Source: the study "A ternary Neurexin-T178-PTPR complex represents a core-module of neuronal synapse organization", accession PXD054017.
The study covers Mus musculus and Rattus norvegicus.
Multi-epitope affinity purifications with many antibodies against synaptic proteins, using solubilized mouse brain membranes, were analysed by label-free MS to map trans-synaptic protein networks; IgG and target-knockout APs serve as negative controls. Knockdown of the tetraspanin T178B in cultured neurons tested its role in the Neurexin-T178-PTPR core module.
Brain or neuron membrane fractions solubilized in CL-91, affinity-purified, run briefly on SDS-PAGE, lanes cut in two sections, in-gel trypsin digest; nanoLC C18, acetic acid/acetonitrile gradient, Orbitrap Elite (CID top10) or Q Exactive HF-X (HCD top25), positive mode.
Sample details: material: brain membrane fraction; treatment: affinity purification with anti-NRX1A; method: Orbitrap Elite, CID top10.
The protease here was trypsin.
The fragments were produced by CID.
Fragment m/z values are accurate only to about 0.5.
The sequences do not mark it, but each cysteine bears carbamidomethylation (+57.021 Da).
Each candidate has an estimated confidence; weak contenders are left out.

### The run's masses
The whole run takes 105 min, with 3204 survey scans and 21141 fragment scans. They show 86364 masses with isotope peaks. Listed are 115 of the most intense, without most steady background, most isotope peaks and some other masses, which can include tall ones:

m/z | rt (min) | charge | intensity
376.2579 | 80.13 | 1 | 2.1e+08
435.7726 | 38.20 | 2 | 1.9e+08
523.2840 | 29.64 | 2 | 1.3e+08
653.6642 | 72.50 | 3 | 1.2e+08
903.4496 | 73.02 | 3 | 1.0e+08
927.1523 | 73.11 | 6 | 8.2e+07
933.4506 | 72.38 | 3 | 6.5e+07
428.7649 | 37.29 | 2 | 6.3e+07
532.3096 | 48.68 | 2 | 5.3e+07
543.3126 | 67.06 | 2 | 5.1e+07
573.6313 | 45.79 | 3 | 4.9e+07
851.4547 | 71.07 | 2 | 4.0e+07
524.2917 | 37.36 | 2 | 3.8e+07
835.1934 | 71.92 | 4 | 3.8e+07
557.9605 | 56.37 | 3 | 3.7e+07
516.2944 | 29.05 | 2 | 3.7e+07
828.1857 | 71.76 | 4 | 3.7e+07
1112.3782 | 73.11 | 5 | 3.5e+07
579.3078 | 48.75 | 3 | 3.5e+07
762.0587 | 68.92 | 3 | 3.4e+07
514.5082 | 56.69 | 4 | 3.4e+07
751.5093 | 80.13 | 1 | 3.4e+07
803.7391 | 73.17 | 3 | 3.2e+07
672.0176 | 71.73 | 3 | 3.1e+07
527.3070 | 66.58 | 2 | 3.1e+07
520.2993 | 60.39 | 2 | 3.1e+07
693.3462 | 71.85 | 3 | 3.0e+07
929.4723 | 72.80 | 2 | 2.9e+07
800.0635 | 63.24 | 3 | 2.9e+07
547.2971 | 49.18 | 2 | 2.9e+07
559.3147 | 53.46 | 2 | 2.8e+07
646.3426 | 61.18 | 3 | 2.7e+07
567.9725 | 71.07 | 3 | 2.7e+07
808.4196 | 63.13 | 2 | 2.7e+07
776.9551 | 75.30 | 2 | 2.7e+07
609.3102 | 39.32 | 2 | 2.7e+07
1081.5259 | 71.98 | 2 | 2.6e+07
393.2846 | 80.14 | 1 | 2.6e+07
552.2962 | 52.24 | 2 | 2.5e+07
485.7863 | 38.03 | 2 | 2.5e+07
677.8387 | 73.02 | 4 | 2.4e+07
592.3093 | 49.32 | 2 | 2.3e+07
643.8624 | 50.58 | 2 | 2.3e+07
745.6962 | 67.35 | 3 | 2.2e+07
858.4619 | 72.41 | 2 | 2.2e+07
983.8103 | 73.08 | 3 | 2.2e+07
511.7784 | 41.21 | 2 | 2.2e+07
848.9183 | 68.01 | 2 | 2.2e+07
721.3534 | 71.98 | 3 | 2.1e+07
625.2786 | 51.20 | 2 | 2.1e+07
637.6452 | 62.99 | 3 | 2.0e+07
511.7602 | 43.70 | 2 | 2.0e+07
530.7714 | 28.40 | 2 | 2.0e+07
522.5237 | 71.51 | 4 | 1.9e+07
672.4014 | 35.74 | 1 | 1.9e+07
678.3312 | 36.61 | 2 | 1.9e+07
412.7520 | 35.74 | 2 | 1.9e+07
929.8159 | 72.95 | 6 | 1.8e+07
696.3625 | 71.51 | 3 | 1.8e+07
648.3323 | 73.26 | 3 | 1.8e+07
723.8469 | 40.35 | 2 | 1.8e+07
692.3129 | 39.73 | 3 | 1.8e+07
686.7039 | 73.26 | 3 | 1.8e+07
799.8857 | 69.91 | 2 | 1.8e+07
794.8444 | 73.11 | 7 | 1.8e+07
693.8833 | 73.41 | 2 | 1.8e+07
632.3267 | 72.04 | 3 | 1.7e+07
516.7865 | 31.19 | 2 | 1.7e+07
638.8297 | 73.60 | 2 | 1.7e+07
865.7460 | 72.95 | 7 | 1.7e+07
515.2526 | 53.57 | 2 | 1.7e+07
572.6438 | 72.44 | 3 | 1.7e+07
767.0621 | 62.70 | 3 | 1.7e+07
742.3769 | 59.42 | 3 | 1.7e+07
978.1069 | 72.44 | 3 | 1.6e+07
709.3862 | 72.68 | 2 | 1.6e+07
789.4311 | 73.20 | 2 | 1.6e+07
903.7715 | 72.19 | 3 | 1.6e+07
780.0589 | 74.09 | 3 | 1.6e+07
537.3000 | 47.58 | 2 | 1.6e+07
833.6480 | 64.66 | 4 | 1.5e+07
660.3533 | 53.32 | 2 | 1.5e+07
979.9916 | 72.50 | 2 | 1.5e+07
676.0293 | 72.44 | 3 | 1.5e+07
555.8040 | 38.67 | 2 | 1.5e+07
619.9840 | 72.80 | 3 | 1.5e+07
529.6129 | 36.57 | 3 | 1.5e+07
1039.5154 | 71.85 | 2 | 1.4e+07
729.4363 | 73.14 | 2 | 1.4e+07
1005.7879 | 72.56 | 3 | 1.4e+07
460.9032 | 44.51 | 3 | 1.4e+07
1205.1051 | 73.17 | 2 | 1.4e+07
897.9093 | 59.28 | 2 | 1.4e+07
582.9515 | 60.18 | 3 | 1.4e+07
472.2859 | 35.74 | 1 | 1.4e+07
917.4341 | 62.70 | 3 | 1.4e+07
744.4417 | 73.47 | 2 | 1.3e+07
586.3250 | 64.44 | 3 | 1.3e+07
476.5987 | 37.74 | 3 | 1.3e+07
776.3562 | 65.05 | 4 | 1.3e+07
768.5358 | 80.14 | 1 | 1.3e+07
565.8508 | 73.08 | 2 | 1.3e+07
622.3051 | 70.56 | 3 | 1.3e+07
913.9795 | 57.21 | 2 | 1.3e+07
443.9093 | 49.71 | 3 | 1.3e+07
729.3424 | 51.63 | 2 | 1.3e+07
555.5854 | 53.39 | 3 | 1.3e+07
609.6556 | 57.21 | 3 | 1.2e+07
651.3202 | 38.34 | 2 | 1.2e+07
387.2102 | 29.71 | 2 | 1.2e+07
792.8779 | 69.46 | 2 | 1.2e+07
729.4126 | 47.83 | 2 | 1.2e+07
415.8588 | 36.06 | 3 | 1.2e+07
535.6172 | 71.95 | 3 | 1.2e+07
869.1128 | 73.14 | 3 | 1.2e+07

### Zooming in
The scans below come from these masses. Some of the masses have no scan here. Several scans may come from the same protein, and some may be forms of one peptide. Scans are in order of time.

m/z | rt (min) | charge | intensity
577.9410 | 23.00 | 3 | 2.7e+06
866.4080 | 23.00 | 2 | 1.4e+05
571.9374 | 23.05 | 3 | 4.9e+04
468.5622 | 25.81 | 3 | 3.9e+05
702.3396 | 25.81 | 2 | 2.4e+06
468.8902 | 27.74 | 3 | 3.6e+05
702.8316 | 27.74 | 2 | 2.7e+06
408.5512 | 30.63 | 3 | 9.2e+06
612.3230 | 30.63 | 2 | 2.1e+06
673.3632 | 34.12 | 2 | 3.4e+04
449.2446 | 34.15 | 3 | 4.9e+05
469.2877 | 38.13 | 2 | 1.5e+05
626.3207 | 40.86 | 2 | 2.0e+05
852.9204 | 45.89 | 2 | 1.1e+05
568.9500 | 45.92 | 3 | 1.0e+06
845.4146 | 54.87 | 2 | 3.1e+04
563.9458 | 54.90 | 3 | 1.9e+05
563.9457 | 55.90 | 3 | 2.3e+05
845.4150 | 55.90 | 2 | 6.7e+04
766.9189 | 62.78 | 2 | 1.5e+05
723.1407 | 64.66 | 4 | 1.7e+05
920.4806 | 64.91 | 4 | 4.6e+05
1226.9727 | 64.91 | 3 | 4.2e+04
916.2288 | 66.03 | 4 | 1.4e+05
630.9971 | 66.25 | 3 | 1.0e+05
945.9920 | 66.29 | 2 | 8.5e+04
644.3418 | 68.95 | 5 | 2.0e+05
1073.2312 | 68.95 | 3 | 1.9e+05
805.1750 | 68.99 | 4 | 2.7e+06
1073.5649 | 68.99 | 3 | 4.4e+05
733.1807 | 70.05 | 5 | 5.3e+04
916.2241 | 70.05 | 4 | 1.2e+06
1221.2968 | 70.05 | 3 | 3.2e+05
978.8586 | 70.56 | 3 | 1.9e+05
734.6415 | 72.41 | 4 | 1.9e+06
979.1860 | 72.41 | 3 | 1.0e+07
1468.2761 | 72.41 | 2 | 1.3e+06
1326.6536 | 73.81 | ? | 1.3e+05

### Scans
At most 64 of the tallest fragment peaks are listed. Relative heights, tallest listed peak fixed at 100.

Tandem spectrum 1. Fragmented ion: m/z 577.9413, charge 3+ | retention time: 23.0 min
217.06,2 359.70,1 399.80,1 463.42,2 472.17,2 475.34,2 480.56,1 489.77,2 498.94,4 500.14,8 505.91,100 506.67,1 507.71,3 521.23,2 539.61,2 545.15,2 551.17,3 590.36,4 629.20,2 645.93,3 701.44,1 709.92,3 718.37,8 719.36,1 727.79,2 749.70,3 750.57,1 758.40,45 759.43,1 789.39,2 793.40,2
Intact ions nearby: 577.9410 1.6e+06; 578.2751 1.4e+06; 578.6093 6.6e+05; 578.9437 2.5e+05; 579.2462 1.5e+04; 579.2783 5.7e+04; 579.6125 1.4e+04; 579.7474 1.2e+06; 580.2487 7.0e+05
Hits: {"DTPQERDTAQDGSAIK": "99%"}
Source protein: RIKEN cDNA D430041D05 gene (D430041D05Rik, A0A2R8VKG2)
Annotation: 475.34 y5 | 590.36 y6 | 718.37 y7 | 789.39 y8 | 645.93 y12^2 | 709.92 y13^2 | 758.40 y14^2 | 505.91 y14^3 | 507.71 b9^2 | 498.94 b9-18^2 | 719.36 y7 13C

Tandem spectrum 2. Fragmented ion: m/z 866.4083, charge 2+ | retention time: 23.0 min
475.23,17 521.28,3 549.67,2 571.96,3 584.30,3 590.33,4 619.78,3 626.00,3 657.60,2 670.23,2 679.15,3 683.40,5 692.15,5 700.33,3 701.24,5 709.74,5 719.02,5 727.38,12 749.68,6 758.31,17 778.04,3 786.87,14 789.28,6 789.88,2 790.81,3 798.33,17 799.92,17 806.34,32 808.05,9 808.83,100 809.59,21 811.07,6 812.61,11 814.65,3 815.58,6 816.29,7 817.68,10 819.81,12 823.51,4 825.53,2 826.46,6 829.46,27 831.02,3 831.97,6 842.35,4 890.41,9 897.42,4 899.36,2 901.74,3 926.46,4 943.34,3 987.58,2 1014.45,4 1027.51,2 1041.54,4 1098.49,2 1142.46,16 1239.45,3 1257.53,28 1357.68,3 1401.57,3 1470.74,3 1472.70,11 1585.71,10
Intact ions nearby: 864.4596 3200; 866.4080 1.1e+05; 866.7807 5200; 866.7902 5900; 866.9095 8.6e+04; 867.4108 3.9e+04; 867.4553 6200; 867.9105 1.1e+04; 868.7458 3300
The same neutral mass as scan 1, in a different charge state and at about the same time. The peaks in common include scan 1's y5, y6 and y14^2.
Hits: {"DTPQERDTAQDGSAIK": "99%"}
Source protein: RIKEN cDNA D430041D05 gene (D430041D05Rik, A0A2R8VKG2)
Annotation: 475.23 y5 | 590.33 y6 | 890.41 y9 | 758.31 y14^2 | 808.83 y15^2 | 727.38 b6 | 842.35 b7 | 943.34 b8 | 1014.45 b9 | 1142.46 b10 | 1257.53 b11 | 1401.57 b13 | 1472.70 b14 | 1585.71 b15 | 700.33 y7-18 | 799.92 y15-18^2 | 926.46 b8-17 | 1239.45 b11-18

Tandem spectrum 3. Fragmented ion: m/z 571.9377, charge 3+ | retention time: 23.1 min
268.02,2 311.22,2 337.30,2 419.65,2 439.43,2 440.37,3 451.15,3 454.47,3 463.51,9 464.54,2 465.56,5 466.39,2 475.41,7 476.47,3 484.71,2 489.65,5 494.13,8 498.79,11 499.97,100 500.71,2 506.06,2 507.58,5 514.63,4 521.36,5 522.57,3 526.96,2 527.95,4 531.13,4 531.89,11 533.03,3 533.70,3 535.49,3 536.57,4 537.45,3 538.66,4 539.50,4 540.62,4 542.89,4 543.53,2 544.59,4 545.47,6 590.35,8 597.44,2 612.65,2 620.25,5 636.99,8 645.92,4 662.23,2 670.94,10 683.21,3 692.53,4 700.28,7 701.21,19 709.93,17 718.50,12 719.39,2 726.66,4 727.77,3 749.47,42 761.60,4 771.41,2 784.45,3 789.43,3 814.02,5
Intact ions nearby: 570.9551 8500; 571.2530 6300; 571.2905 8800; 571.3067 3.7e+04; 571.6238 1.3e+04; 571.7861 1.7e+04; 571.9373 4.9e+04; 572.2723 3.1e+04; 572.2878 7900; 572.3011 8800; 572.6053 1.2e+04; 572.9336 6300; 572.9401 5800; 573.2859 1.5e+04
Hits: {"DTPQE[-18.0106]RDTAQDGSAIK": "35%", "DTPQERDT[-18.0106]AQDGSAIK": "10%", "DTPQERD[-18.0106]TAQDGSAIK": "10%", "DT[-18.0106]PQERDTAQDGSAIK": "10%"}
The doubt is over which residue is modified.
Source protein: RIKEN cDNA D430041D05 gene (D430041D05Rik, A0A2R8VKG2), if the peptide is right
Annotation for the leading candidate: 475.41 y5 | 590.35 y6 | 718.50 y7 | 789.43 y8 | 701.21 y13^2 | 749.47 y14^2 | 499.97 y14^3 | 463.51 b8^2 | 498.79 b9^2 | 494.13 y14-18^3 or y10-18^2 | 719.39 y7 13C

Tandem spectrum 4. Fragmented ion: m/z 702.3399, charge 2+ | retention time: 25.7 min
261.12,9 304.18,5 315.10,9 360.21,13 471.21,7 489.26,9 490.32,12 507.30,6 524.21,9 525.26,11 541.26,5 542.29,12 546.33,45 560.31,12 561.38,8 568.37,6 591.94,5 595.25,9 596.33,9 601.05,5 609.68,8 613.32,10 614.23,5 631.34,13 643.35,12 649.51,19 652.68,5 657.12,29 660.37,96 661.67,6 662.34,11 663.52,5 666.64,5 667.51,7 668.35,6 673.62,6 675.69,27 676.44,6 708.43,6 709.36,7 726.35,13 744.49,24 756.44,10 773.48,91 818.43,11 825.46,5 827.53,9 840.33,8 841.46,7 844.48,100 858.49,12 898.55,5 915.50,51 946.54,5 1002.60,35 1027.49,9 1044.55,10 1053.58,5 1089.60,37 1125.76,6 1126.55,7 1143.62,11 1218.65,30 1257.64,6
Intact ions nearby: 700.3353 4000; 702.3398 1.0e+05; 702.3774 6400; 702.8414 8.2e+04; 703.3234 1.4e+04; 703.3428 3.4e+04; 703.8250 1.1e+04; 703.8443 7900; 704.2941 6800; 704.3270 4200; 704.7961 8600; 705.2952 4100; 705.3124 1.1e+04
Hits: {"GQESSAALNGEVNK": "99%"}
Source protein: RIKEN cDNA D430041D05 gene (D430041D05Rik, A0A2R8VKG2)
Annotation: 261.12 y2 | 360.21 y3 | 546.33 y5 | 660.37 y6 | 773.48 y7 | 844.48 y8 | 1002.60 y10 | 1089.60 y11 | 1218.65 y12 | 315.10 b3 | 560.31 b6 | 631.34 b7 | 744.49 b8 | 858.49 b9 | 1044.55 b11 | 1143.62 b12 | 1257.64 b13 | 643.35 y6-17 | 756.44 y7-17 | 827.53 y8-17 | 471.21 b5-18 | 542.29 b6-18 | 613.32 b7-18 | 726.35 b8-18 | 1027.49 b11-17 | 1126.55 b12-17 | 489.26 b5 or y4 | 915.50 y9 or b10

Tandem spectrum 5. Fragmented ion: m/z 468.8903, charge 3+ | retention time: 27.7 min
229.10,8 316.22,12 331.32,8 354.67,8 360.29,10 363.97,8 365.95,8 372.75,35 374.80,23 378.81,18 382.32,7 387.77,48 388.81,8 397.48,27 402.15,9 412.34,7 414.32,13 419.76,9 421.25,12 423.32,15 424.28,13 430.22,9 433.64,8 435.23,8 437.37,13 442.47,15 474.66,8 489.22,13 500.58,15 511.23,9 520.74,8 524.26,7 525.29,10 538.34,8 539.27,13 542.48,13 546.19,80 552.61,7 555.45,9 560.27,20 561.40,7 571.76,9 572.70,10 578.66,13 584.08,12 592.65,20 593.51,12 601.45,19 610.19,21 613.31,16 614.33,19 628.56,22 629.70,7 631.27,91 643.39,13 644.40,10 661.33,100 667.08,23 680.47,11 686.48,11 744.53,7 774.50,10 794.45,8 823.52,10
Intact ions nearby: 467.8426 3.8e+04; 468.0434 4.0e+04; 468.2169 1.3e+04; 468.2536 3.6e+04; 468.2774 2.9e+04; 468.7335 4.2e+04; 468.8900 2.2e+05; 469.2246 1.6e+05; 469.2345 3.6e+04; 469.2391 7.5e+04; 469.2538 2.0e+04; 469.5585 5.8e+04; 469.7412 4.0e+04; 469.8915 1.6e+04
Relative to scan 4, the neutral mass is about 0.98 Da heavier. Recurring here: scan 4's b6, b7 and y3.
Hits: {"GQESSAALN[+0.9840]GEVNK": "99%"}
Source protein: RIKEN cDNA D430041D05 gene (D430041D05Rik, A0A2R8VKG2)
Annotation: 360.29 y3 | 661.33 y6 | 331.32 y6^2 | 774.50 y7 | 387.77 y7^2 | 423.32 y8^2 | 402.15 b4 | 560.27 b6 | 631.27 b7 | 316.22 b7^2 | 372.75 b8^2 | 430.22 b9^2 | 572.70 b12^2 | 613.31 b7-18 | 489.22 b5 or y4 | 546.19 y5 or y11^2 | 561.40 b6 13C

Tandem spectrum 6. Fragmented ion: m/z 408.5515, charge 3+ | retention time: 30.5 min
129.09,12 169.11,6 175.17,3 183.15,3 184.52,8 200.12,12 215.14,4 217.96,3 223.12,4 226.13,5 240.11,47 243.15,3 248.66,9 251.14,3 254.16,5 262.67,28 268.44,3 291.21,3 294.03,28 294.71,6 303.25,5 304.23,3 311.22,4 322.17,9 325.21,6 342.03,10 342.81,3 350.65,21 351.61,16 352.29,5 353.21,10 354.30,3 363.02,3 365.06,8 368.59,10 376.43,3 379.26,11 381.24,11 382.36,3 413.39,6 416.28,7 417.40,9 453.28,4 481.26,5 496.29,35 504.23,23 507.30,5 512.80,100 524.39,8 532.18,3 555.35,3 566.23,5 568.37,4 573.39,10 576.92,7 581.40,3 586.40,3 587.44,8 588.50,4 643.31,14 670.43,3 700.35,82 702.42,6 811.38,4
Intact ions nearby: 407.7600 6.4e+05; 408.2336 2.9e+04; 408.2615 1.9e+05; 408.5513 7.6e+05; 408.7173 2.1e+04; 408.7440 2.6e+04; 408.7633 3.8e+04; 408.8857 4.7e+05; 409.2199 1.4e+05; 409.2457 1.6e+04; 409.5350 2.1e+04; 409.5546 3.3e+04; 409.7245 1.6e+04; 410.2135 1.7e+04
Hits: {"AKPVQGFDYAK": "99%"}
Source protein: RIKEN cDNA D430041D05 gene (D430041D05Rik, A0A2R8VKG2)
Annotation: 381.24 y3 | 496.29 y4 | 248.66 y4^2 | 643.31 y5 | 322.17 y5^2 | 700.35 y6 | 350.65 y6^2 | 512.80 y9^2 | 576.92 y10^2 | 200.12 b2 | 524.39 b5 | 262.67 b5^2 | 581.40 b6 | 291.21 b6^2 | 365.06 b7^2 | 129.09 y1-18 | 183.15 b2-17 | 379.26 b4-17 | 382.36 y3 13C

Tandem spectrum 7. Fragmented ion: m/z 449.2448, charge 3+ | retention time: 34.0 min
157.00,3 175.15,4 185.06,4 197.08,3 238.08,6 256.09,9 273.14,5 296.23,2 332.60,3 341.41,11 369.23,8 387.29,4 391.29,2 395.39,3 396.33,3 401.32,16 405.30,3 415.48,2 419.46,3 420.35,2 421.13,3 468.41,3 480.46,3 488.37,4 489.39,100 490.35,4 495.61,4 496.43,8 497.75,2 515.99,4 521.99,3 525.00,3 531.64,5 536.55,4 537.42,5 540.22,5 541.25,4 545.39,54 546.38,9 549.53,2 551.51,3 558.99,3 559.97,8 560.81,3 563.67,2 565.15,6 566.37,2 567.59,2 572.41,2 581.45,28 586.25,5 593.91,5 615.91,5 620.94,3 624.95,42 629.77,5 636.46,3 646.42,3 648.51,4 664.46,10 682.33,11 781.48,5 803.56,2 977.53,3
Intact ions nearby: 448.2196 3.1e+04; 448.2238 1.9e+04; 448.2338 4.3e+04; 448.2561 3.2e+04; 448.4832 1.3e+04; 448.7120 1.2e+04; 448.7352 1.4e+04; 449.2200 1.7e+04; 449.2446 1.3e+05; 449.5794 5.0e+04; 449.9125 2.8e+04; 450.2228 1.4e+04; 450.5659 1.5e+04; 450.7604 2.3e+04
Hits: {"PSALPVVHPASDR": "99%"}
Source protein: RIKEN cDNA D430041D05 gene (D430041D05Rik, A0A2R8VKG2)
Annotation: 175.15 y1 | 545.39 y5 | 682.33 y6 | 781.48 y7 | 391.29 y7^2 | 977.53 y9 | 489.39 y9^2 | 581.45 y11^2 | 624.95 y12^2 | 185.06 b2 | 256.09 b3 | 369.23 b4 | 664.46 b7 | 401.32 b8^2 | 341.41 y6^2 or a4 | 546.38 y5 13C

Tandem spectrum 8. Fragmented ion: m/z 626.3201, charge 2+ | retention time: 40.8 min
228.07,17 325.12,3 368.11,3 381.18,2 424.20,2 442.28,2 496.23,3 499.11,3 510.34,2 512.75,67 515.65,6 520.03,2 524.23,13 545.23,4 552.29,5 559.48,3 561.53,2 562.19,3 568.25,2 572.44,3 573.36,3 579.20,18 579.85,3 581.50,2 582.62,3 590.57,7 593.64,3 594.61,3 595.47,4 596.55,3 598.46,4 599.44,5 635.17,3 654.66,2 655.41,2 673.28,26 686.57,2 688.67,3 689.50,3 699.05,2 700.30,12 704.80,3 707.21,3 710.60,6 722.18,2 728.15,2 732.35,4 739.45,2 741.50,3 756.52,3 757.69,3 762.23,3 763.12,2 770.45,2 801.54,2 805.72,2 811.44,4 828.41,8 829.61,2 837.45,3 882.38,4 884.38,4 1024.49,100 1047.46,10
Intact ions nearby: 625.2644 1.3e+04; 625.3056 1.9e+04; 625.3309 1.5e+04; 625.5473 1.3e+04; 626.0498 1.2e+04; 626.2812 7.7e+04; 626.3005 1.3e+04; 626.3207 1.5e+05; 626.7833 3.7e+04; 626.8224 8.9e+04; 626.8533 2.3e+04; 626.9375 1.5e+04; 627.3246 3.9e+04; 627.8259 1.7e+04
Against scan 6, this peptide measures about 27.99 Da heavier. Recurring here: that scan's y3, y4, y6 and y9^2. Moved by the same mass: that scan's b2 to 228.07, b5 to 552.29.
Hits: {"AK[+27.9949]PVQGFDYAK": "80%", "[+27.9949]-AKPVQGFDYAK": "5%"}
The doubt is over which residue is modified.
Source protein: RIKEN cDNA D430041D05 gene (D430041D05Rik, A0A2R8VKG2)
Annotation for the leading candidate: 381.18 y3 | 496.23 y4 | 700.30 y6 | 828.41 y7 | 1024.49 y9 | 512.75 y9^2 | 228.07 b2 | 325.12 b3 | 424.20 b4 | 552.29 b5 | 756.52 b7 | 811.44 y7-17 | 739.45 b7-17 | 524.23 a5

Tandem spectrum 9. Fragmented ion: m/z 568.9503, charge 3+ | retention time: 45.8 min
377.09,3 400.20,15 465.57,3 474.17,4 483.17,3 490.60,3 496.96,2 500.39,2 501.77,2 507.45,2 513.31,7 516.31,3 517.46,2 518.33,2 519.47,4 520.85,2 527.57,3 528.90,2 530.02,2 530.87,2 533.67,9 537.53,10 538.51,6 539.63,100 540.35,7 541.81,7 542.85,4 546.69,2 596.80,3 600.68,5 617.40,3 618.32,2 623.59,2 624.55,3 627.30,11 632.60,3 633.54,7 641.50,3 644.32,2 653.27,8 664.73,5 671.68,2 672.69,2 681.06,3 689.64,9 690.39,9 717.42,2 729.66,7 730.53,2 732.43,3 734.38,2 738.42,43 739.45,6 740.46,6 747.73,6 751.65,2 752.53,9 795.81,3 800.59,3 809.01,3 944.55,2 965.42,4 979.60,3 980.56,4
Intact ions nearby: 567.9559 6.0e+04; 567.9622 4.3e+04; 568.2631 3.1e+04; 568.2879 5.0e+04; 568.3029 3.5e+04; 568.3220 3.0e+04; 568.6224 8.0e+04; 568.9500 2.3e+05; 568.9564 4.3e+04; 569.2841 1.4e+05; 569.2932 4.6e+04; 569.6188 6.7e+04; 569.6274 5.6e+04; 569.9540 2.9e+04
Hits: {"NDFKPDTM[+15.9949]INLPQR": "99%"}
Source protein: RIKEN cDNA D430041D05 gene (D430041D05Rik, A0A2R8VKG2)
Annotation: 400.20 y3 | 513.31 y4 | 627.30 y5 | 740.46 y6 | 738.42 y12^2 | 377.09 b3 | 965.42 b8 | 483.17 b8^2 | 539.63 b9^2 | 596.80 b10^2 | 653.27 b11^2

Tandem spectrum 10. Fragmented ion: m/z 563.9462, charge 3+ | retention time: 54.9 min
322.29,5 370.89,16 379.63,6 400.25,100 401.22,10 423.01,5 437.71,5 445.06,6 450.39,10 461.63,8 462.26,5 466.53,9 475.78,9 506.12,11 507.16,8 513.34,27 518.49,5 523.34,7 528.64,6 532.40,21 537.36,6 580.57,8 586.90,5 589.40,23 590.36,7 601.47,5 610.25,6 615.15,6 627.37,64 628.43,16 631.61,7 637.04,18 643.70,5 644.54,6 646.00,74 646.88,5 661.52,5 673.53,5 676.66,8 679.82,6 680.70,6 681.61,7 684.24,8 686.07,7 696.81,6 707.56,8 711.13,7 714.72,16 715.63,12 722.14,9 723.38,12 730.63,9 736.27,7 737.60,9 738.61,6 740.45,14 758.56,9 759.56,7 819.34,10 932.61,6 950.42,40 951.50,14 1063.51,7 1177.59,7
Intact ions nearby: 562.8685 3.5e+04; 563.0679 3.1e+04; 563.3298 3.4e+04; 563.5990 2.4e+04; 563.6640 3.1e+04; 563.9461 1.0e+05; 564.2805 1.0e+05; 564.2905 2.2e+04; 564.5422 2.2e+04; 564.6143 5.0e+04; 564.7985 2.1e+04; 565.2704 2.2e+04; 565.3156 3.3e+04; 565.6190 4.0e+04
Against scan 9, the neutral mass is about 15.01 Da lighter. Shared peaks include scan 9's y3, y4, y5 and y6. Moved by the same mass, divided by the ion's charge: scan 9's b8 to 950.42, b8^2 to 475.78, b9^2 to 532.40, b10^2 to 589.40, b11^2 to 646.00.
Hits: {"N[+0.9840]DFKPDTMINLPQR": "95%"}
Source protein: RIKEN cDNA D430041D05 gene (D430041D05Rik, A0A2R8VKG2)
Annotation: 400.25 y3 | 513.34 y4 | 627.37 y5 | 740.45 y6 | 370.89 y6^2 | 730.63 y12^2 | 506.12 b4 | 819.34 b7 | 950.42 b8 | 475.78 b8^2 | 1063.51 b9 | 532.40 b9^2 | 1177.59 b10 | 589.40 b10^2 | 646.00 b11^2 | 758.56 b13^2 | 723.38 y6-17 | 637.04 b11-18^2 | 401.22 y3 13C | 628.43 y5 13C | 951.50 b8 13C

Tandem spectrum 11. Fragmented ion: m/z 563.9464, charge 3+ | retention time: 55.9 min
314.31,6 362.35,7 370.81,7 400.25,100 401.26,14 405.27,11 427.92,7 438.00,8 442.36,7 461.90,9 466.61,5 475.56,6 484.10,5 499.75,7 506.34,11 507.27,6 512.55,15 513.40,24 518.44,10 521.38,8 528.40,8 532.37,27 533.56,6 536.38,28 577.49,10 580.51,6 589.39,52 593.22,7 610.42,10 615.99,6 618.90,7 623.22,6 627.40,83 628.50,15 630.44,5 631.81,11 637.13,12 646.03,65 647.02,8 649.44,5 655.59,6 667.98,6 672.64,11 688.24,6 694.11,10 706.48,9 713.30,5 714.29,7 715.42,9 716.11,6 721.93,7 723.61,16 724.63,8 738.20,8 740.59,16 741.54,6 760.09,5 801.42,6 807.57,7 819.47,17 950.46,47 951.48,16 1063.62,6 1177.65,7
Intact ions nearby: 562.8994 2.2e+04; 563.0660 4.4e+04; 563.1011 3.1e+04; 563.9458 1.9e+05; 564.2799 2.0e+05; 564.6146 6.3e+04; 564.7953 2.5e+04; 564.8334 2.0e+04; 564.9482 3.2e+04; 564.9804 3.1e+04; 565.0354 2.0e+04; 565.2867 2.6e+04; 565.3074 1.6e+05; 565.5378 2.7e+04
Same precursor as scan 10. Shared peaks include scan 10's b10, b10^2, b11^2, y3, y4, y5, y6 and y6^2.
Hits: {"N[+0.9840]DFKPDTMINLPQR": "95%"}
Source protein: RIKEN cDNA D430041D05 gene (D430041D05Rik, A0A2R8VKG2)
Annotation: 400.25 y3 | 513.40 y4 | 627.40 y5 | 314.31 y5^2 | 740.59 y6 | 370.81 y6^2 | 506.34 b4 | 819.47 b7 | 950.46 b8 | 1063.62 b9 | 532.37 b9^2 | 1177.65 b10 | 589.39 b10^2 | 646.03 b11^2 | 610.42 y5-17 | 801.42 b7-18 | 401.26 y3 13C | 628.50 y5 13C | 741.54 y6 13C | 951.48 b8 13C

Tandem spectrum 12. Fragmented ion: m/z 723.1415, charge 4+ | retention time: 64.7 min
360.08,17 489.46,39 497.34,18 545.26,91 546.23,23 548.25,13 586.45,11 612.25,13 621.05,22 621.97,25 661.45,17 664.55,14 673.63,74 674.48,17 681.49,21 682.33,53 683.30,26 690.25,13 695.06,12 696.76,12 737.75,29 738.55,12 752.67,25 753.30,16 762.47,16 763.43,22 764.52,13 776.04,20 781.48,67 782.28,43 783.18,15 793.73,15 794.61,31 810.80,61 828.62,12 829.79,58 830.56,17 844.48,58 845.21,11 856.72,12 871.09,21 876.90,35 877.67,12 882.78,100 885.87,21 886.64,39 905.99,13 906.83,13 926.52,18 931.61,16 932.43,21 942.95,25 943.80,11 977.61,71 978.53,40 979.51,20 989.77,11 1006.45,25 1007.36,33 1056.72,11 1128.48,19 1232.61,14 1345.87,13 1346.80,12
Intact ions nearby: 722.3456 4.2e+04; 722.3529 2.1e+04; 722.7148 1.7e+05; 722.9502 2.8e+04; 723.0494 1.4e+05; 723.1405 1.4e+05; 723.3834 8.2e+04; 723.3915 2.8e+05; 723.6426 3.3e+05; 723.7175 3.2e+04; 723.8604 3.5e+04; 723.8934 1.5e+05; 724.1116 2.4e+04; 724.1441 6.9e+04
Relative to scan 7, the neutral mass is about 1543.82 Da heavier. The peaks in common include scan 7's y5, y6, y7, y9 and y9^2.
Hits: {"PFDTSSGSVQLIAIKPSALPVVHPASDR": "99%"}
Source protein: RIKEN cDNA D430041D05 gene (D430041D05Rik, A0A2R8VKG2)
Annotation: 545.26 y5 | 682.33 y6 | 781.48 y7 | 977.61 y9 | 489.46 y9^2 | 1345.87 y13 | 673.63 y13^2 | 737.75 y14^2 | 829.79 y16^2 | 885.87 y17^2 | 1128.48 y22^2 | 810.80 y24^3 | 844.48 y25^3 | 882.78 y26^3 | 360.08 b3 | 548.25 b5 | 1006.45 b10 | 1232.61 b12 | 763.43 y7-18 | 546.23 y5 13C | 683.30 y6 13C | 764.52 y7-18 13C | 782.28 y7 13C | 978.53 y9 13C | 1346.80 y13 13C

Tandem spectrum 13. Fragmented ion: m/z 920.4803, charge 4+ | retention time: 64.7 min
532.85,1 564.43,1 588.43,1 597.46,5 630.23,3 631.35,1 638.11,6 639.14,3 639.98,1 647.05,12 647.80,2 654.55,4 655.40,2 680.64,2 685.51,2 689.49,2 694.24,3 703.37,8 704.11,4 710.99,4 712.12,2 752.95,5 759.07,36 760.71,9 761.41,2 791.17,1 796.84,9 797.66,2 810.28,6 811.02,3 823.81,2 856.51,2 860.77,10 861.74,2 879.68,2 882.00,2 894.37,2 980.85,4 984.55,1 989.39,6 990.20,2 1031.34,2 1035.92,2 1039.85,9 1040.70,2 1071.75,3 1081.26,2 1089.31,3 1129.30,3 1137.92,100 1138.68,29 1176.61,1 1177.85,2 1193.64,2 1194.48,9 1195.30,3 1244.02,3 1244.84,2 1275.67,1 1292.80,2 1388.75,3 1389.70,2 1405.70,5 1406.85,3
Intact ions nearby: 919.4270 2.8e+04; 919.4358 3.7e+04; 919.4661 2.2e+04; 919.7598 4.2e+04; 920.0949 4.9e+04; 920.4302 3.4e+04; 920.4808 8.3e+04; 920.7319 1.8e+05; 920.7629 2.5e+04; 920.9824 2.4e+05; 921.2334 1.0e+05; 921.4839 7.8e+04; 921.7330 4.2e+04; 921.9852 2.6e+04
Hits: {"QHLGQQGADEEVIPVTQETVVLPIPVRDTPQER": "99%"}
Source protein: RIKEN cDNA D430041D05 gene (D430041D05Rik, A0A2R8VKG2)
Annotation: 630.23 y5 | 654.55 y11^2 | 710.99 y12^2 | 760.71 y13^2 | 860.77 y15^2 | 989.39 y17^2 | 1039.85 y18^2 | 1089.31 y19^2 | 1137.92 y20^2 | 759.07 y20^3 | 1194.48 y21^2 | 796.84 y21^3 | 1244.02 y22^2 | 597.46 b11^2 | 647.05 b12^2 | 1405.70 b13 | 703.37 b13^2 | 1388.75 b13-17 | 631.35 y5 13C | 1389.70 b13-17 13C | 1406.85 b13 13C

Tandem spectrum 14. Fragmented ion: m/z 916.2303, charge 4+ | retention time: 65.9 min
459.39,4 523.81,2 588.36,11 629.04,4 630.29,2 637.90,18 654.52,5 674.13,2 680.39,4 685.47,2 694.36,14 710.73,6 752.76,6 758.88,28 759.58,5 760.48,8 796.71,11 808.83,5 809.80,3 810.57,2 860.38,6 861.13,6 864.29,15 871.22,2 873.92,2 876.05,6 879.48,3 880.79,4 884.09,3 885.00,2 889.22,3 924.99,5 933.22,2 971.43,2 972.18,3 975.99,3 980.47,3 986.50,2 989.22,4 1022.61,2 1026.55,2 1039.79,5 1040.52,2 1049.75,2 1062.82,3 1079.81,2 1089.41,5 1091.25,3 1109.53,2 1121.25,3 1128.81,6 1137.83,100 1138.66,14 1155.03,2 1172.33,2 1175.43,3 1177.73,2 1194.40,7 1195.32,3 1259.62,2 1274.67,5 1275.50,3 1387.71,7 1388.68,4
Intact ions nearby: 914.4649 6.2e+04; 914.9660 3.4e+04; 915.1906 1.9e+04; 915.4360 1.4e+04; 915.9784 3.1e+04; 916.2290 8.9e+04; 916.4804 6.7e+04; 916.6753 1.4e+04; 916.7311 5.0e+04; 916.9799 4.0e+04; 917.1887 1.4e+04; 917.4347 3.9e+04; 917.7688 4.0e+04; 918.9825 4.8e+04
Against scan 13, this peptide measures about 17.00 Da lighter. Shared peaks include that scan's y5, y17^2, y20^2, y20^3, y21^2 and y21^3.
Hits: {"[-17.0265]-QHLGQQGADEEVIPVTQETVVLPIPVRDTPQER": "90%"}
Source protein: RIKEN cDNA D430041D05 gene (D430041D05Rik, A0A2R8VKG2)
Annotation: 630.29 y5 | 924.99 y16^2 | 989.22 y17^2 | 1137.83 y20^2 | 758.88 y20^3 | 1194.40 y21^2 | 796.71 y21^3 | 1022.61 b19^2

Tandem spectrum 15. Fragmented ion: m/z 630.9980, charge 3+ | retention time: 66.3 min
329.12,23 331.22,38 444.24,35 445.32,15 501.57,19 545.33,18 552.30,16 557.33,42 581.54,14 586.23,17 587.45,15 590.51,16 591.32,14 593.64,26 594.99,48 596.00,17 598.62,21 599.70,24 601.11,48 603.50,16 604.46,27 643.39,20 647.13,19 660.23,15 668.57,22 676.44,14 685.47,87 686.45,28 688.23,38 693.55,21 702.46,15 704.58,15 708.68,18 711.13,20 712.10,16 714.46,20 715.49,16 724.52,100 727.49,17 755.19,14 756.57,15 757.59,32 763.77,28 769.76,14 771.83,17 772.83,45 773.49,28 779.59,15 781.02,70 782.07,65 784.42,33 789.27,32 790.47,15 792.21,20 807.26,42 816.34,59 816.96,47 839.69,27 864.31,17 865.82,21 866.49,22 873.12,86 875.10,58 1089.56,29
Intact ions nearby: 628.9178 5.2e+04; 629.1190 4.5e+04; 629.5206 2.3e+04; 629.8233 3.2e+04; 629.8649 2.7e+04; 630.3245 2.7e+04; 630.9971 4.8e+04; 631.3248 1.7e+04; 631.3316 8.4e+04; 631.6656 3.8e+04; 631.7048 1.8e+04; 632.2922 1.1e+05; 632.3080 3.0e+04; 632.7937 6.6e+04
Hits: {"AAADPFDTSSGSVQLIAIK": "99%"}
Source protein: RIKEN cDNA D430041D05 gene (D430041D05Rik, A0A2R8VKG2)
Annotation: 331.22 y3 | 444.24 y4 | 557.33 y5 | 685.47 y6 | 784.42 y7 | 552.30 y11^2 | 839.69 y16^2 | 875.10 y17^2 | 329.12 b4 | 688.23 b7 | 789.27 b8 | 724.52 b15^2 | 781.02 b16^2 | 816.34 b17^2 | 873.12 b18^2 | 771.83 b16-18^2 | 660.23 a7 or y13^2 | 445.32 y4 13C | 686.45 y6 13C | 790.47 b8 13C

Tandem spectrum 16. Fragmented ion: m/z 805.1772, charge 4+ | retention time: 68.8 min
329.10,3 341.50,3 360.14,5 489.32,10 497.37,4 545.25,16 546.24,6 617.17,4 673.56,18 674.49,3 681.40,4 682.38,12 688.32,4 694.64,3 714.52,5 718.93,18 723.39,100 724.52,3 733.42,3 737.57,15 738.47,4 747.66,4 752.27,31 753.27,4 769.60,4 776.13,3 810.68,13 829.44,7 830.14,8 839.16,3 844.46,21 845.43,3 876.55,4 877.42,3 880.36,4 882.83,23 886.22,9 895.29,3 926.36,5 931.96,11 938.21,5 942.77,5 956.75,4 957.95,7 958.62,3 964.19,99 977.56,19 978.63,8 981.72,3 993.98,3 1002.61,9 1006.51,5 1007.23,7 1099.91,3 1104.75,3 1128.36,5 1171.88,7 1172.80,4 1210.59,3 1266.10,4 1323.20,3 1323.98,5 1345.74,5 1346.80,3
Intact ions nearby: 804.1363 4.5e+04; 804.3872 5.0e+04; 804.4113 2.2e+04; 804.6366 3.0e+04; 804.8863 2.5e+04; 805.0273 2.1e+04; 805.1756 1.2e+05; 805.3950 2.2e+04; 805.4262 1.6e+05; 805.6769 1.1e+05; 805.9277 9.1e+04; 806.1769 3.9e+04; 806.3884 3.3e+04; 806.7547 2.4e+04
Relative to scan 12, this peptide measures about 328.14 Da heavier. Recurring here: scan 12's y13^2, y14^2, y16^2, y17^2, y22^2, y24^3, y25^3 and y26^3. Moved by the same mass: that scan's b3 to 688.32 (b7 here).
Hits: {"AAADPFDTSSGSVQLIAIKPSALPVVHPASDR": "99%"}
Source protein: RIKEN cDNA D430041D05 gene (D430041D05Rik, A0A2R8VKG2)
Annotation: 545.25 y5 | 682.38 y6 | 880.36 y8 | 977.56 y9 | 489.32 y9^2 | 1345.74 y13 | 673.56 y13^2 | 737.57 y14^2 | 829.44 y16^2 | 886.22 y17^2 | 942.77 y18^2 | 1006.51 y19^2 | 1099.91 y21^2 | 1128.36 y22^2 | 752.27 y22^3 | 1171.88 y23^2 | 810.68 y24^3 | 844.46 y25^3 | 1323.20 y26^2 | 882.83 y26^3 | 931.96 y27^3 | 964.19 y28^3 | 329.10 b4 | 688.32 b7 | 360.14 y3-17 | 1002.61 y29^3 or b11-18 | 546.24 y5 13C | 978.63 y9 13C | 1346.80 y13 13C

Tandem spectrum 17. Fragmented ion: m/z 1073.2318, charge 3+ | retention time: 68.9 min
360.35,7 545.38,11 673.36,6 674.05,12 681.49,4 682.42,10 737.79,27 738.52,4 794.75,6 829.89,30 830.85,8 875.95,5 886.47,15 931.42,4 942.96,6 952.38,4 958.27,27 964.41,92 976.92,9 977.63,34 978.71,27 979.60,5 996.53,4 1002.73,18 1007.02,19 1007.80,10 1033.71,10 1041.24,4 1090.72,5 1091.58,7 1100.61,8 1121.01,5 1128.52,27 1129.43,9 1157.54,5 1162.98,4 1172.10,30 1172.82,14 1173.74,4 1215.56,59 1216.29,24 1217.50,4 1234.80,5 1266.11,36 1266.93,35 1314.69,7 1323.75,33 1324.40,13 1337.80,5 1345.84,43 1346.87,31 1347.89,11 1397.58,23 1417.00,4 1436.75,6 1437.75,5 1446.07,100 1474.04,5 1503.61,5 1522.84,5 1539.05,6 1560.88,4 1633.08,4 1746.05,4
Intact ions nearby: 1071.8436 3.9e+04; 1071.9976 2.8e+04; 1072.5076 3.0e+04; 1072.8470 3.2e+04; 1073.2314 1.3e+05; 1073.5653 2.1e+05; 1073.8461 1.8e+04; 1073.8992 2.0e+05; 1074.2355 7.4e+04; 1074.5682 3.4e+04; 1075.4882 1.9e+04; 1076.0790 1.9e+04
The same neutral mass as scan 16, in a different charge state and at about the same time. Recurring here: that scan's y13, y13^2, y14^2, y16^2, y17^2, y18^2, y22^2 and y23^2.
Hits: {"AAADPFDTSSGSVQLIAIKPSALPVVHPASDR": "90%"}
Source protein: RIKEN cDNA D430041D05 gene (D430041D05Rik, A0A2R8VKG2)
Annotation: 545.38 y5 | 682.42 y6 | 977.63 y9 | 1090.72 y10 | 1345.84 y13 | 673.36 y13^2 | 1474.04 y14 | 737.79 y14^2 | 829.89 y16^2 | 886.47 y17^2 | 942.96 y18^2 | 1007.02 y19^2 | 1128.52 y22^2 | 1172.10 y23^2 | 1215.56 y24^2 | 1266.11 y25^2 | 1560.88 b16 | 360.35 y3-17 | 1162.98 y23-18^2 | 958.27 y28-18^3 or y28-17^3 | 978.71 y9 13C | 1346.87 y13 13C

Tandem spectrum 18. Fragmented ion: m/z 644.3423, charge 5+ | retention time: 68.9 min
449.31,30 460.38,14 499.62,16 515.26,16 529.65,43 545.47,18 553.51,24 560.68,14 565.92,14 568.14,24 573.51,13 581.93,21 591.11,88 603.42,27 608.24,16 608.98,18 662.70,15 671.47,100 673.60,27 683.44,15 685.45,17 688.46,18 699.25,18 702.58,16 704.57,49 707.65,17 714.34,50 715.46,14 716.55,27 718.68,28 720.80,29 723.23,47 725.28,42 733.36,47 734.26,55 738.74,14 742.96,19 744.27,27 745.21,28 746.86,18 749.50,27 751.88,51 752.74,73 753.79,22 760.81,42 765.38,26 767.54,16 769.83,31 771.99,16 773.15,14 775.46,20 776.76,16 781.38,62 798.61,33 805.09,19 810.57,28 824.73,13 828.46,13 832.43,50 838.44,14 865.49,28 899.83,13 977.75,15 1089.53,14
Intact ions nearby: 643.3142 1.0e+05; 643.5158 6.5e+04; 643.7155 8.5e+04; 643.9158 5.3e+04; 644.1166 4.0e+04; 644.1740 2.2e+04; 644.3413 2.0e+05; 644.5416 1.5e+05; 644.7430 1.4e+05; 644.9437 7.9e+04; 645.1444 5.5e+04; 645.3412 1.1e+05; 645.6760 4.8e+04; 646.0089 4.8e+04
Hits: {"AAADPFDTSSGSVQLIAIKPSALPVVHPASDR": "90%"}
Source protein: RIKEN cDNA D430041D05 gene (D430041D05Rik, A0A2R8VKG2)
Annotation: 781.38 y7 | 591.11 y17^3 | 671.47 y19^3 | 704.57 y20^3 | 752.74 y22^3 | 1089.53 b12-18

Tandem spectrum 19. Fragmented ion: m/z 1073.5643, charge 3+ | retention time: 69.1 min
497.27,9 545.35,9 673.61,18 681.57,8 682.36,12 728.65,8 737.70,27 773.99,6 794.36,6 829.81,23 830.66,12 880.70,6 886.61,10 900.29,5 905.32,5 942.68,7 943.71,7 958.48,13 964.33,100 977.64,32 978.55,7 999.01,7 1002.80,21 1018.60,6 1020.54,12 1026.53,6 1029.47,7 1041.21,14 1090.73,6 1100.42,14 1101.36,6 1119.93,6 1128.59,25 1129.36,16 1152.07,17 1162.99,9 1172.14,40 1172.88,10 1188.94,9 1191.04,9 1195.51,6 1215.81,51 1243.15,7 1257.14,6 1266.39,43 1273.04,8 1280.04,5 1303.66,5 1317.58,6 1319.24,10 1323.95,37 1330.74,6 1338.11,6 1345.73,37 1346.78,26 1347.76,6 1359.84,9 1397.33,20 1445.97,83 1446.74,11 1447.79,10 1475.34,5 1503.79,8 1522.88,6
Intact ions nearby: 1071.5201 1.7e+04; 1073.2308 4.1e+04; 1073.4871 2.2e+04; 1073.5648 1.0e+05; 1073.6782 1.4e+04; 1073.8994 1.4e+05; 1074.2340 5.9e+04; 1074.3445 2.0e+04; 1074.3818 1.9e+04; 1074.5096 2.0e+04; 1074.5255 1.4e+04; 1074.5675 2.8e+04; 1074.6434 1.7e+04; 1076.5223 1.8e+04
Hits: {"AAADPFDTSSGSVQ[+0.9840]LIAIKPSALPVVHPASDR": "40%"}
Source protein: RIKEN cDNA D430041D05 gene (D430041D05Rik, A0A2R8VKG2), if the peptide is right
Annotation: 545.35 y5 | 682.36 y6 | 880.70 y8 | 977.64 y9 | 1090.73 y10 | 1345.73 y13 | 673.61 y13^2 | 737.70 y14^2 | 829.81 y16^2 | 942.68 y18^2 | 1100.42 y21^2 | 1128.59 y22^2 | 1172.14 y23^2 | 1215.81 y24^2 | 1266.39 y25^2 | 1323.95 y26^2 | 1397.33 y27^2 | 1445.97 y28^2 | 964.33 y28^3 | 1002.80 y29^3 | 1026.53 y30^3 | 1029.47 b21^2 | 1338.11 b27^2 | 1522.88 b31^2 | 1317.58 b14-18 | 978.55 y9 13C | 1346.78 y13 13C

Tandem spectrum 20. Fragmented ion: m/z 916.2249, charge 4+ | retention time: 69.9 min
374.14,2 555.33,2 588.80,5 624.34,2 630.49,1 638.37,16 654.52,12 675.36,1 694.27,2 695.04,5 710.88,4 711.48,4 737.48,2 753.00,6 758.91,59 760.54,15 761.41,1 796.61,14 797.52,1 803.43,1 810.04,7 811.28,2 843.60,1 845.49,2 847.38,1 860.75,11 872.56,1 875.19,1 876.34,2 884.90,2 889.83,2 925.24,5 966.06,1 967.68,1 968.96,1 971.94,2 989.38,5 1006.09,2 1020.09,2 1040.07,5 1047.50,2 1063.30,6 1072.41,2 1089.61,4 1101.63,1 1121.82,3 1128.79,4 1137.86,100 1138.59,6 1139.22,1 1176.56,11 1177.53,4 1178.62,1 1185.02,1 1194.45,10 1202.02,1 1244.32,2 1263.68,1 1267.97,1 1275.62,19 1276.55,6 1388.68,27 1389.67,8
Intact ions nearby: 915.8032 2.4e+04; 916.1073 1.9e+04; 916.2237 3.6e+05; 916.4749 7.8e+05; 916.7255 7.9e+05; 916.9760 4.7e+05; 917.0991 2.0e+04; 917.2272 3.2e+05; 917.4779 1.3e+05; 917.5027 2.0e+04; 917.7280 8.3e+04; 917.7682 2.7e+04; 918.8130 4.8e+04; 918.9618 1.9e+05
Same precursor as scan 14, but 4 min later. The peaks in common include that scan's y16^2, y17^2, y20^2, y20^3, y21^2 and y21^3.
Hits: {"[-17.0265]-QHLGQQGADEEVIPVTQETVVLPIPVRDTPQER": "90%"}
Source protein: RIKEN cDNA D430041D05 gene (D430041D05Rik, A0A2R8VKG2)
Annotation: 654.52 y11^2 | 710.88 y12^2 | 760.54 y13^2 | 810.04 y14^2 | 860.75 y15^2 | 925.24 y16^2 | 989.38 y17^2 | 1137.86 y20^2 | 758.91 y20^3 | 1194.45 y21^2 | 796.61 y21^3 | 1176.56 b11 | 588.80 b11^2 | 1275.62 b12 | 638.37 b12^2 | 1388.68 b13 | 695.04 b13^2 | 1121.82 b21^2 | 1128.79 y20-18^2 | 1063.30 b20-18^2 | 1177.53 b11 13C | 1276.55 b12 13C | 1389.67 b13 13C

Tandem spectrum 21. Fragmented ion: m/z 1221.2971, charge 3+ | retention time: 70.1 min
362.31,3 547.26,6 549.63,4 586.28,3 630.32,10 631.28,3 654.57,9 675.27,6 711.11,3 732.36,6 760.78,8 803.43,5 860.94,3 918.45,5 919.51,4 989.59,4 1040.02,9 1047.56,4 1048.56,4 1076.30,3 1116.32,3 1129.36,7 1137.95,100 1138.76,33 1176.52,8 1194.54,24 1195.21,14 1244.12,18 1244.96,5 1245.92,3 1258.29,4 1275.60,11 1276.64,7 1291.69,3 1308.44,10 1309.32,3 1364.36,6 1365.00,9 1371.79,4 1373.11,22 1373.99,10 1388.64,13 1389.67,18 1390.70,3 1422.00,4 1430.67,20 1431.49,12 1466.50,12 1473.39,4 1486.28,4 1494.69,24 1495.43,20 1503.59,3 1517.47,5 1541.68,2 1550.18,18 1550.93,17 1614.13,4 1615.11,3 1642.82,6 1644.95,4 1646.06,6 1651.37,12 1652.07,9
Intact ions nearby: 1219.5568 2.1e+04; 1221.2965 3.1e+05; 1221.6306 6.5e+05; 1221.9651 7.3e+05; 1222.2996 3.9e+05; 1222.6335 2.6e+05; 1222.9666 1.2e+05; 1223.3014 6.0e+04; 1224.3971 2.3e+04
The same neutral mass as scan 20, in a different charge state and at about the same time. Recurring here: scan 20's b11, b12, b13, y11^2, y12^2, y13^2, y20^2 and y21^2.
Hits: {"[-17.0265]-QHLGQQGADEEVIPVTQETVVLPIPVRDTPQER": "99%"}
Source protein: RIKEN cDNA D430041D05 gene (D430041D05Rik, A0A2R8VKG2)
Annotation: 630.32 y5 | 654.57 y11^2 | 711.11 y12^2 | 760.78 y13^2 | 1040.02 y18^2 | 1137.95 y20^2 | 1194.54 y21^2 | 1244.12 y22^2 | 1308.44 y23^2 | 1373.11 y24^2 | 1430.67 y25^2 | 1494.69 y27^2 | 362.31 b3 | 547.26 b5 | 675.27 b6 | 732.36 b7 | 803.43 b8 | 918.45 b9 | 1047.56 b10 | 1176.52 b11 | 1275.60 b12 | 1388.64 b13 | 631.28 y5 13C | 919.51 b9 13C | 1276.64 b12 13C

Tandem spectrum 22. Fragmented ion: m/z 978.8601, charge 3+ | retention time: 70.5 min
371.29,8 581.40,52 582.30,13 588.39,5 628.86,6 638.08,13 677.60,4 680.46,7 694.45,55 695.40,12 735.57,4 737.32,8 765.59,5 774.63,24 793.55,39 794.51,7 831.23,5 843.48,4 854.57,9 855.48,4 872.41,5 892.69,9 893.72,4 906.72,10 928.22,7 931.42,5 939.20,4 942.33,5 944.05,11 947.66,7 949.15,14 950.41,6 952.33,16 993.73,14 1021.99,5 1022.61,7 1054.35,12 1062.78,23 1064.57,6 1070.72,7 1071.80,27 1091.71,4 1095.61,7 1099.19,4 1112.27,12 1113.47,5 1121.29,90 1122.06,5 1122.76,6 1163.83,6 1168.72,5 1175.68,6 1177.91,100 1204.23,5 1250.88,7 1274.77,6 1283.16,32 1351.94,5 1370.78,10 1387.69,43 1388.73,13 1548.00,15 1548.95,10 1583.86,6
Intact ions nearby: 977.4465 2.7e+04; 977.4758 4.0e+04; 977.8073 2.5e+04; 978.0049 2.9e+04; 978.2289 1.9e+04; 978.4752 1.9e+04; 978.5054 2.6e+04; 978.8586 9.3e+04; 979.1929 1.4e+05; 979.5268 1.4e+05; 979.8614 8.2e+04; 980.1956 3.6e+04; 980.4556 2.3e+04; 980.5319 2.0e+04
Against scan 20, the neutral mass is about 727.31 Da lighter. Shared peaks include that scan's b11^2 and b12^2. Shifted by that mass, divided by the ion's charge: that scan's y20^2 to 774.63 (y14^2 here), y21^2 to 831.23 (y15^2 here).
Hits: {"QHLGQQGADEE[-18.0106]VIPVTQETVVLPIPVR": "55%", "QHLGQQGADE[-18.0106]EVIPVTQETVVLPIPVR": "15%", "QHLGQQGAD[-18.0106]EEVIPVTQETVVLPIPVR": "15%"}
The doubt is over which residue is modified.
Source protein: RIKEN cDNA D430041D05 gene (D430041D05Rik, A0A2R8VKG2)
Annotation for the leading candidate: 371.29 y3 | 581.40 y5 | 694.45 y6 | 793.55 y7 | 892.69 y8 | 993.73 y9 | 1122.76 y10 | 1250.88 y11 | 1351.94 y12 | 1548.00 y14 | 774.63 y14^2 | 831.23 y15^2 | 1064.57 b10 | 1175.68 b11 | 588.39 b11^2 | 638.08 b12^2 | 1387.69 b13 | 1583.86 b15 | 1021.99 b19^2 | 1071.80 b20^2 | 1121.29 b21^2 | 1177.91 b22^2 | 1283.16 b24^2 | 765.59 y14-18^2 | 1062.78 b20-18^2 | 1112.27 b21-18^2 | 1168.72 b22-18^2 | 582.30 y5 13C | 695.40 y6 13C | 794.51 y7 13C | 893.72 y8 13C | 1388.73 b13 13C | 1548.95 y14 13C

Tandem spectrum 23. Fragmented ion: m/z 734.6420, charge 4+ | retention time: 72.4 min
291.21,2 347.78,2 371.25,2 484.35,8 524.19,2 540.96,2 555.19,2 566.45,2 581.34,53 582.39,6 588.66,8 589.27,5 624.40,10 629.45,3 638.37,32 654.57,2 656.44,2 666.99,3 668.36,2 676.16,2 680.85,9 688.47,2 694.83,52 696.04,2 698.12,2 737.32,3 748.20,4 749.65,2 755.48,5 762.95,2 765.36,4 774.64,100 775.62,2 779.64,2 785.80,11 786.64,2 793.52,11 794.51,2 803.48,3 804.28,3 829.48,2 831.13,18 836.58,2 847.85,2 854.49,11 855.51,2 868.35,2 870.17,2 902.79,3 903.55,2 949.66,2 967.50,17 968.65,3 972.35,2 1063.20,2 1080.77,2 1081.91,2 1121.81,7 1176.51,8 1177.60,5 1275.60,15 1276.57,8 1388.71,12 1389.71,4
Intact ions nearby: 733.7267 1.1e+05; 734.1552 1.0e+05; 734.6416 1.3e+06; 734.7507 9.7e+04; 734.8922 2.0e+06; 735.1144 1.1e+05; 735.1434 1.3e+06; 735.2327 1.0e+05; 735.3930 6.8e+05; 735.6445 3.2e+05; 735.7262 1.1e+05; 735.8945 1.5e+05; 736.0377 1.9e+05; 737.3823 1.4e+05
Against scan 21, the neutral mass is about 726.33 Da lighter. The peaks in common include that scan's b8, b11, b12 and b13. Shifted by that mass, divided by the ion's charge: that scan's y11^2 to 291.21 (y5^2 here), y20^2 to 774.64 (y14^2 here), y21^2 to 831.13 (y15^2 here).
Hits: {"[-17.0265]-QHLGQQGADEEVIPVTQETVVLPIPVR": "90%"}
Source protein: RIKEN cDNA D430041D05 gene (D430041D05Rik, A0A2R8VKG2)
Annotation: 371.25 y3 | 484.35 y4 | 581.34 y5 | 291.21 y5^2 | 793.52 y7 | 774.64 y14^2 | 831.13 y15^2 | 803.48 b8 | 524.19 b10^2 | 1176.51 b11 | 588.66 b11^2 | 1275.60 b12 | 638.37 b12^2 | 1388.71 b13 | 694.83 b13^2 | 1121.81 b21^2 | 582.39 y5 13C | 794.51 y7 13C | 1177.60 b11 13C | 1276.57 b12 13C | 1389.71 b13 13C

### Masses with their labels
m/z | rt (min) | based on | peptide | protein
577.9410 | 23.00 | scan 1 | DTPQERDTAQDGSAIK | RIKEN cDNA D430041D05 gene (A0A2R8VKG2)
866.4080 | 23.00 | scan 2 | DTPQERDTAQDGSAIK | RIKEN cDNA D430041D05 gene (A0A2R8VKG2)
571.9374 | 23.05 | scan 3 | DTPQE[-18.0106]RDTAQDGSAIK (only a guess) | RIKEN cDNA D430041D05 gene (A0A2R8VKG2), if the peptide is right
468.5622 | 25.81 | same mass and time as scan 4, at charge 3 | GQESSAALNGEVNK | RIKEN cDNA D430041D05 gene (A0A2R8VKG2)
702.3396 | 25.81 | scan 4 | GQESSAALNGEVNK | RIKEN cDNA D430041D05 gene (A0A2R8VKG2)
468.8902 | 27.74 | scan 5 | GQESSAALN[+0.9840]GEVNK | RIKEN cDNA D430041D05 gene (A0A2R8VKG2)
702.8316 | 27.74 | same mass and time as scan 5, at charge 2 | GQESSAALN[+0.9840]GEVNK | RIKEN cDNA D430041D05 gene (A0A2R8VKG2)
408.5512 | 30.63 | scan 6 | AKPVQGFDYAK | RIKEN cDNA D430041D05 gene (A0A2R8VKG2)
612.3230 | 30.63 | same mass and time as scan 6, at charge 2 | AKPVQGFDYAK | RIKEN cDNA D430041D05 gene (A0A2R8VKG2)
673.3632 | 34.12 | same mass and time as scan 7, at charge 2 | PSALPVVHPASDR | RIKEN cDNA D430041D05 gene (A0A2R8VKG2)
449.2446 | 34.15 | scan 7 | PSALPVVHPASDR | RIKEN cDNA D430041D05 gene (A0A2R8VKG2)
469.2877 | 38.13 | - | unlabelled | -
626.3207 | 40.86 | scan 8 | AK[+27.9949]PVQGFDYAK (site uncertain) | RIKEN cDNA D430041D05 gene (A0A2R8VKG2)
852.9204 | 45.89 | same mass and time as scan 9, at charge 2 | NDFKPDTM[+15.9949]INLPQR | RIKEN cDNA D430041D05 gene (A0A2R8VKG2)
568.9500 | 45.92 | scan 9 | NDFKPDTM[+15.9949]INLPQR | RIKEN cDNA D430041D05 gene (A0A2R8VKG2)
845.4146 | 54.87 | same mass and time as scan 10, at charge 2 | N[+0.9840]DFKPDTMINLPQR | RIKEN cDNA D430041D05 gene (A0A2R8VKG2)
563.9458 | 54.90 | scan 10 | N[+0.9840]DFKPDTMINLPQR | RIKEN cDNA D430041D05 gene (A0A2R8VKG2)
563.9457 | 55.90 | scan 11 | N[+0.9840]DFKPDTMINLPQR | RIKEN cDNA D430041D05 gene (A0A2R8VKG2)
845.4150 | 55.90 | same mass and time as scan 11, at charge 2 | N[+0.9840]DFKPDTMINLPQR | RIKEN cDNA D430041D05 gene (A0A2R8VKG2)
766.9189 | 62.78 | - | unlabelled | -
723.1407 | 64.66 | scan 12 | PFDTSSGSVQLIAIKPSALPVVHPASDR | RIKEN cDNA D430041D05 gene (A0A2R8VKG2)
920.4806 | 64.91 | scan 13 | QHLGQQGADEEVIPVTQETVVLPIPVRDTPQER | RIKEN cDNA D430041D05 gene (A0A2R8VKG2)
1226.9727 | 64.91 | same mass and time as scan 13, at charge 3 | QHLGQQGADEEVIPVTQETVVLPIPVRDTPQER | RIKEN cDNA D430041D05 gene (A0A2R8VKG2)
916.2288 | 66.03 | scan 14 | [-17.0265]-QHLGQQGADEEVIPVTQETVVLPIPVRDTPQER | RIKEN cDNA D430041D05 gene (A0A2R8VKG2)
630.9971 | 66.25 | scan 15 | AAADPFDTSSGSVQLIAIK | RIKEN cDNA D430041D05 gene (A0A2R8VKG2)
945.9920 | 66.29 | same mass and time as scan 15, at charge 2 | AAADPFDTSSGSVQLIAIK | RIKEN cDNA D430041D05 gene (A0A2R8VKG2)
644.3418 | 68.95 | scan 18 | AAADPFDTSSGSVQLIAIKPSALPVVHPASDR | RIKEN cDNA D430041D05 gene (A0A2R8VKG2)
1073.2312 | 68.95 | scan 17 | AAADPFDTSSGSVQLIAIKPSALPVVHPASDR | RIKEN cDNA D430041D05 gene (A0A2R8VKG2)
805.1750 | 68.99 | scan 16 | AAADPFDTSSGSVQLIAIKPSALPVVHPASDR | RIKEN cDNA D430041D05 gene (A0A2R8VKG2)
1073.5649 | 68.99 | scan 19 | AAADPFDTSSGSVQ[+0.9840]LIAIKPSALPVVHPASDR (only a guess) | RIKEN cDNA D430041D05 gene (A0A2R8VKG2), if the peptide is right
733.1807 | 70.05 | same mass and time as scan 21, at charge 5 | [-17.0265]-QHLGQQGADEEVIPVTQETVVLPIPVRDTPQER | RIKEN cDNA D430041D05 gene (A0A2R8VKG2)
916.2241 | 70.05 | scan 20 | [-17.0265]-QHLGQQGADEEVIPVTQETVVLPIPVRDTPQER | RIKEN cDNA D430041D05 gene (A0A2R8VKG2)
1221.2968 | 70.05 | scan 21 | [-17.0265]-QHLGQQGADEEVIPVTQETVVLPIPVRDTPQER | RIKEN cDNA D430041D05 gene (A0A2R8VKG2)
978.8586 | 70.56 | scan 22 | QHLGQQGADEE[-18.0106]VIPVTQETVVLPIPVR (site uncertain) | RIKEN cDNA D430041D05 gene (A0A2R8VKG2)
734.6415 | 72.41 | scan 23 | [-17.0265]-QHLGQQGADEEVIPVTQETVVLPIPVR | RIKEN cDNA D430041D05 gene (A0A2R8VKG2)
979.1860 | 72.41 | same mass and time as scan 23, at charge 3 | [-17.0265]-QHLGQQGADEEVIPVTQETVVLPIPVR | RIKEN cDNA D430041D05 gene (A0A2R8VKG2)
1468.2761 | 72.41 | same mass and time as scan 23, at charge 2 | [-17.0265]-QHLGQQGADEEVIPVTQETVVLPIPVR | RIKEN cDNA D430041D05 gene (A0A2R8VKG2)
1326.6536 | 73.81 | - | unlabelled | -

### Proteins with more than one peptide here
- Scans 1, 2, 4, 5, 6, 7, 8, 9, 10, 11, 12, 13, 14, 15, 16, 17, 18, 20, 21, 22 and 23: 10 peptides of RIKEN cDNA D430041D05 gene (D430041D05Rik, A0A2R8VKG2). These scans cover residues 1461-1528 and 1599-1644 of its 2099 residues. Scans 3 and 19 may belong here too.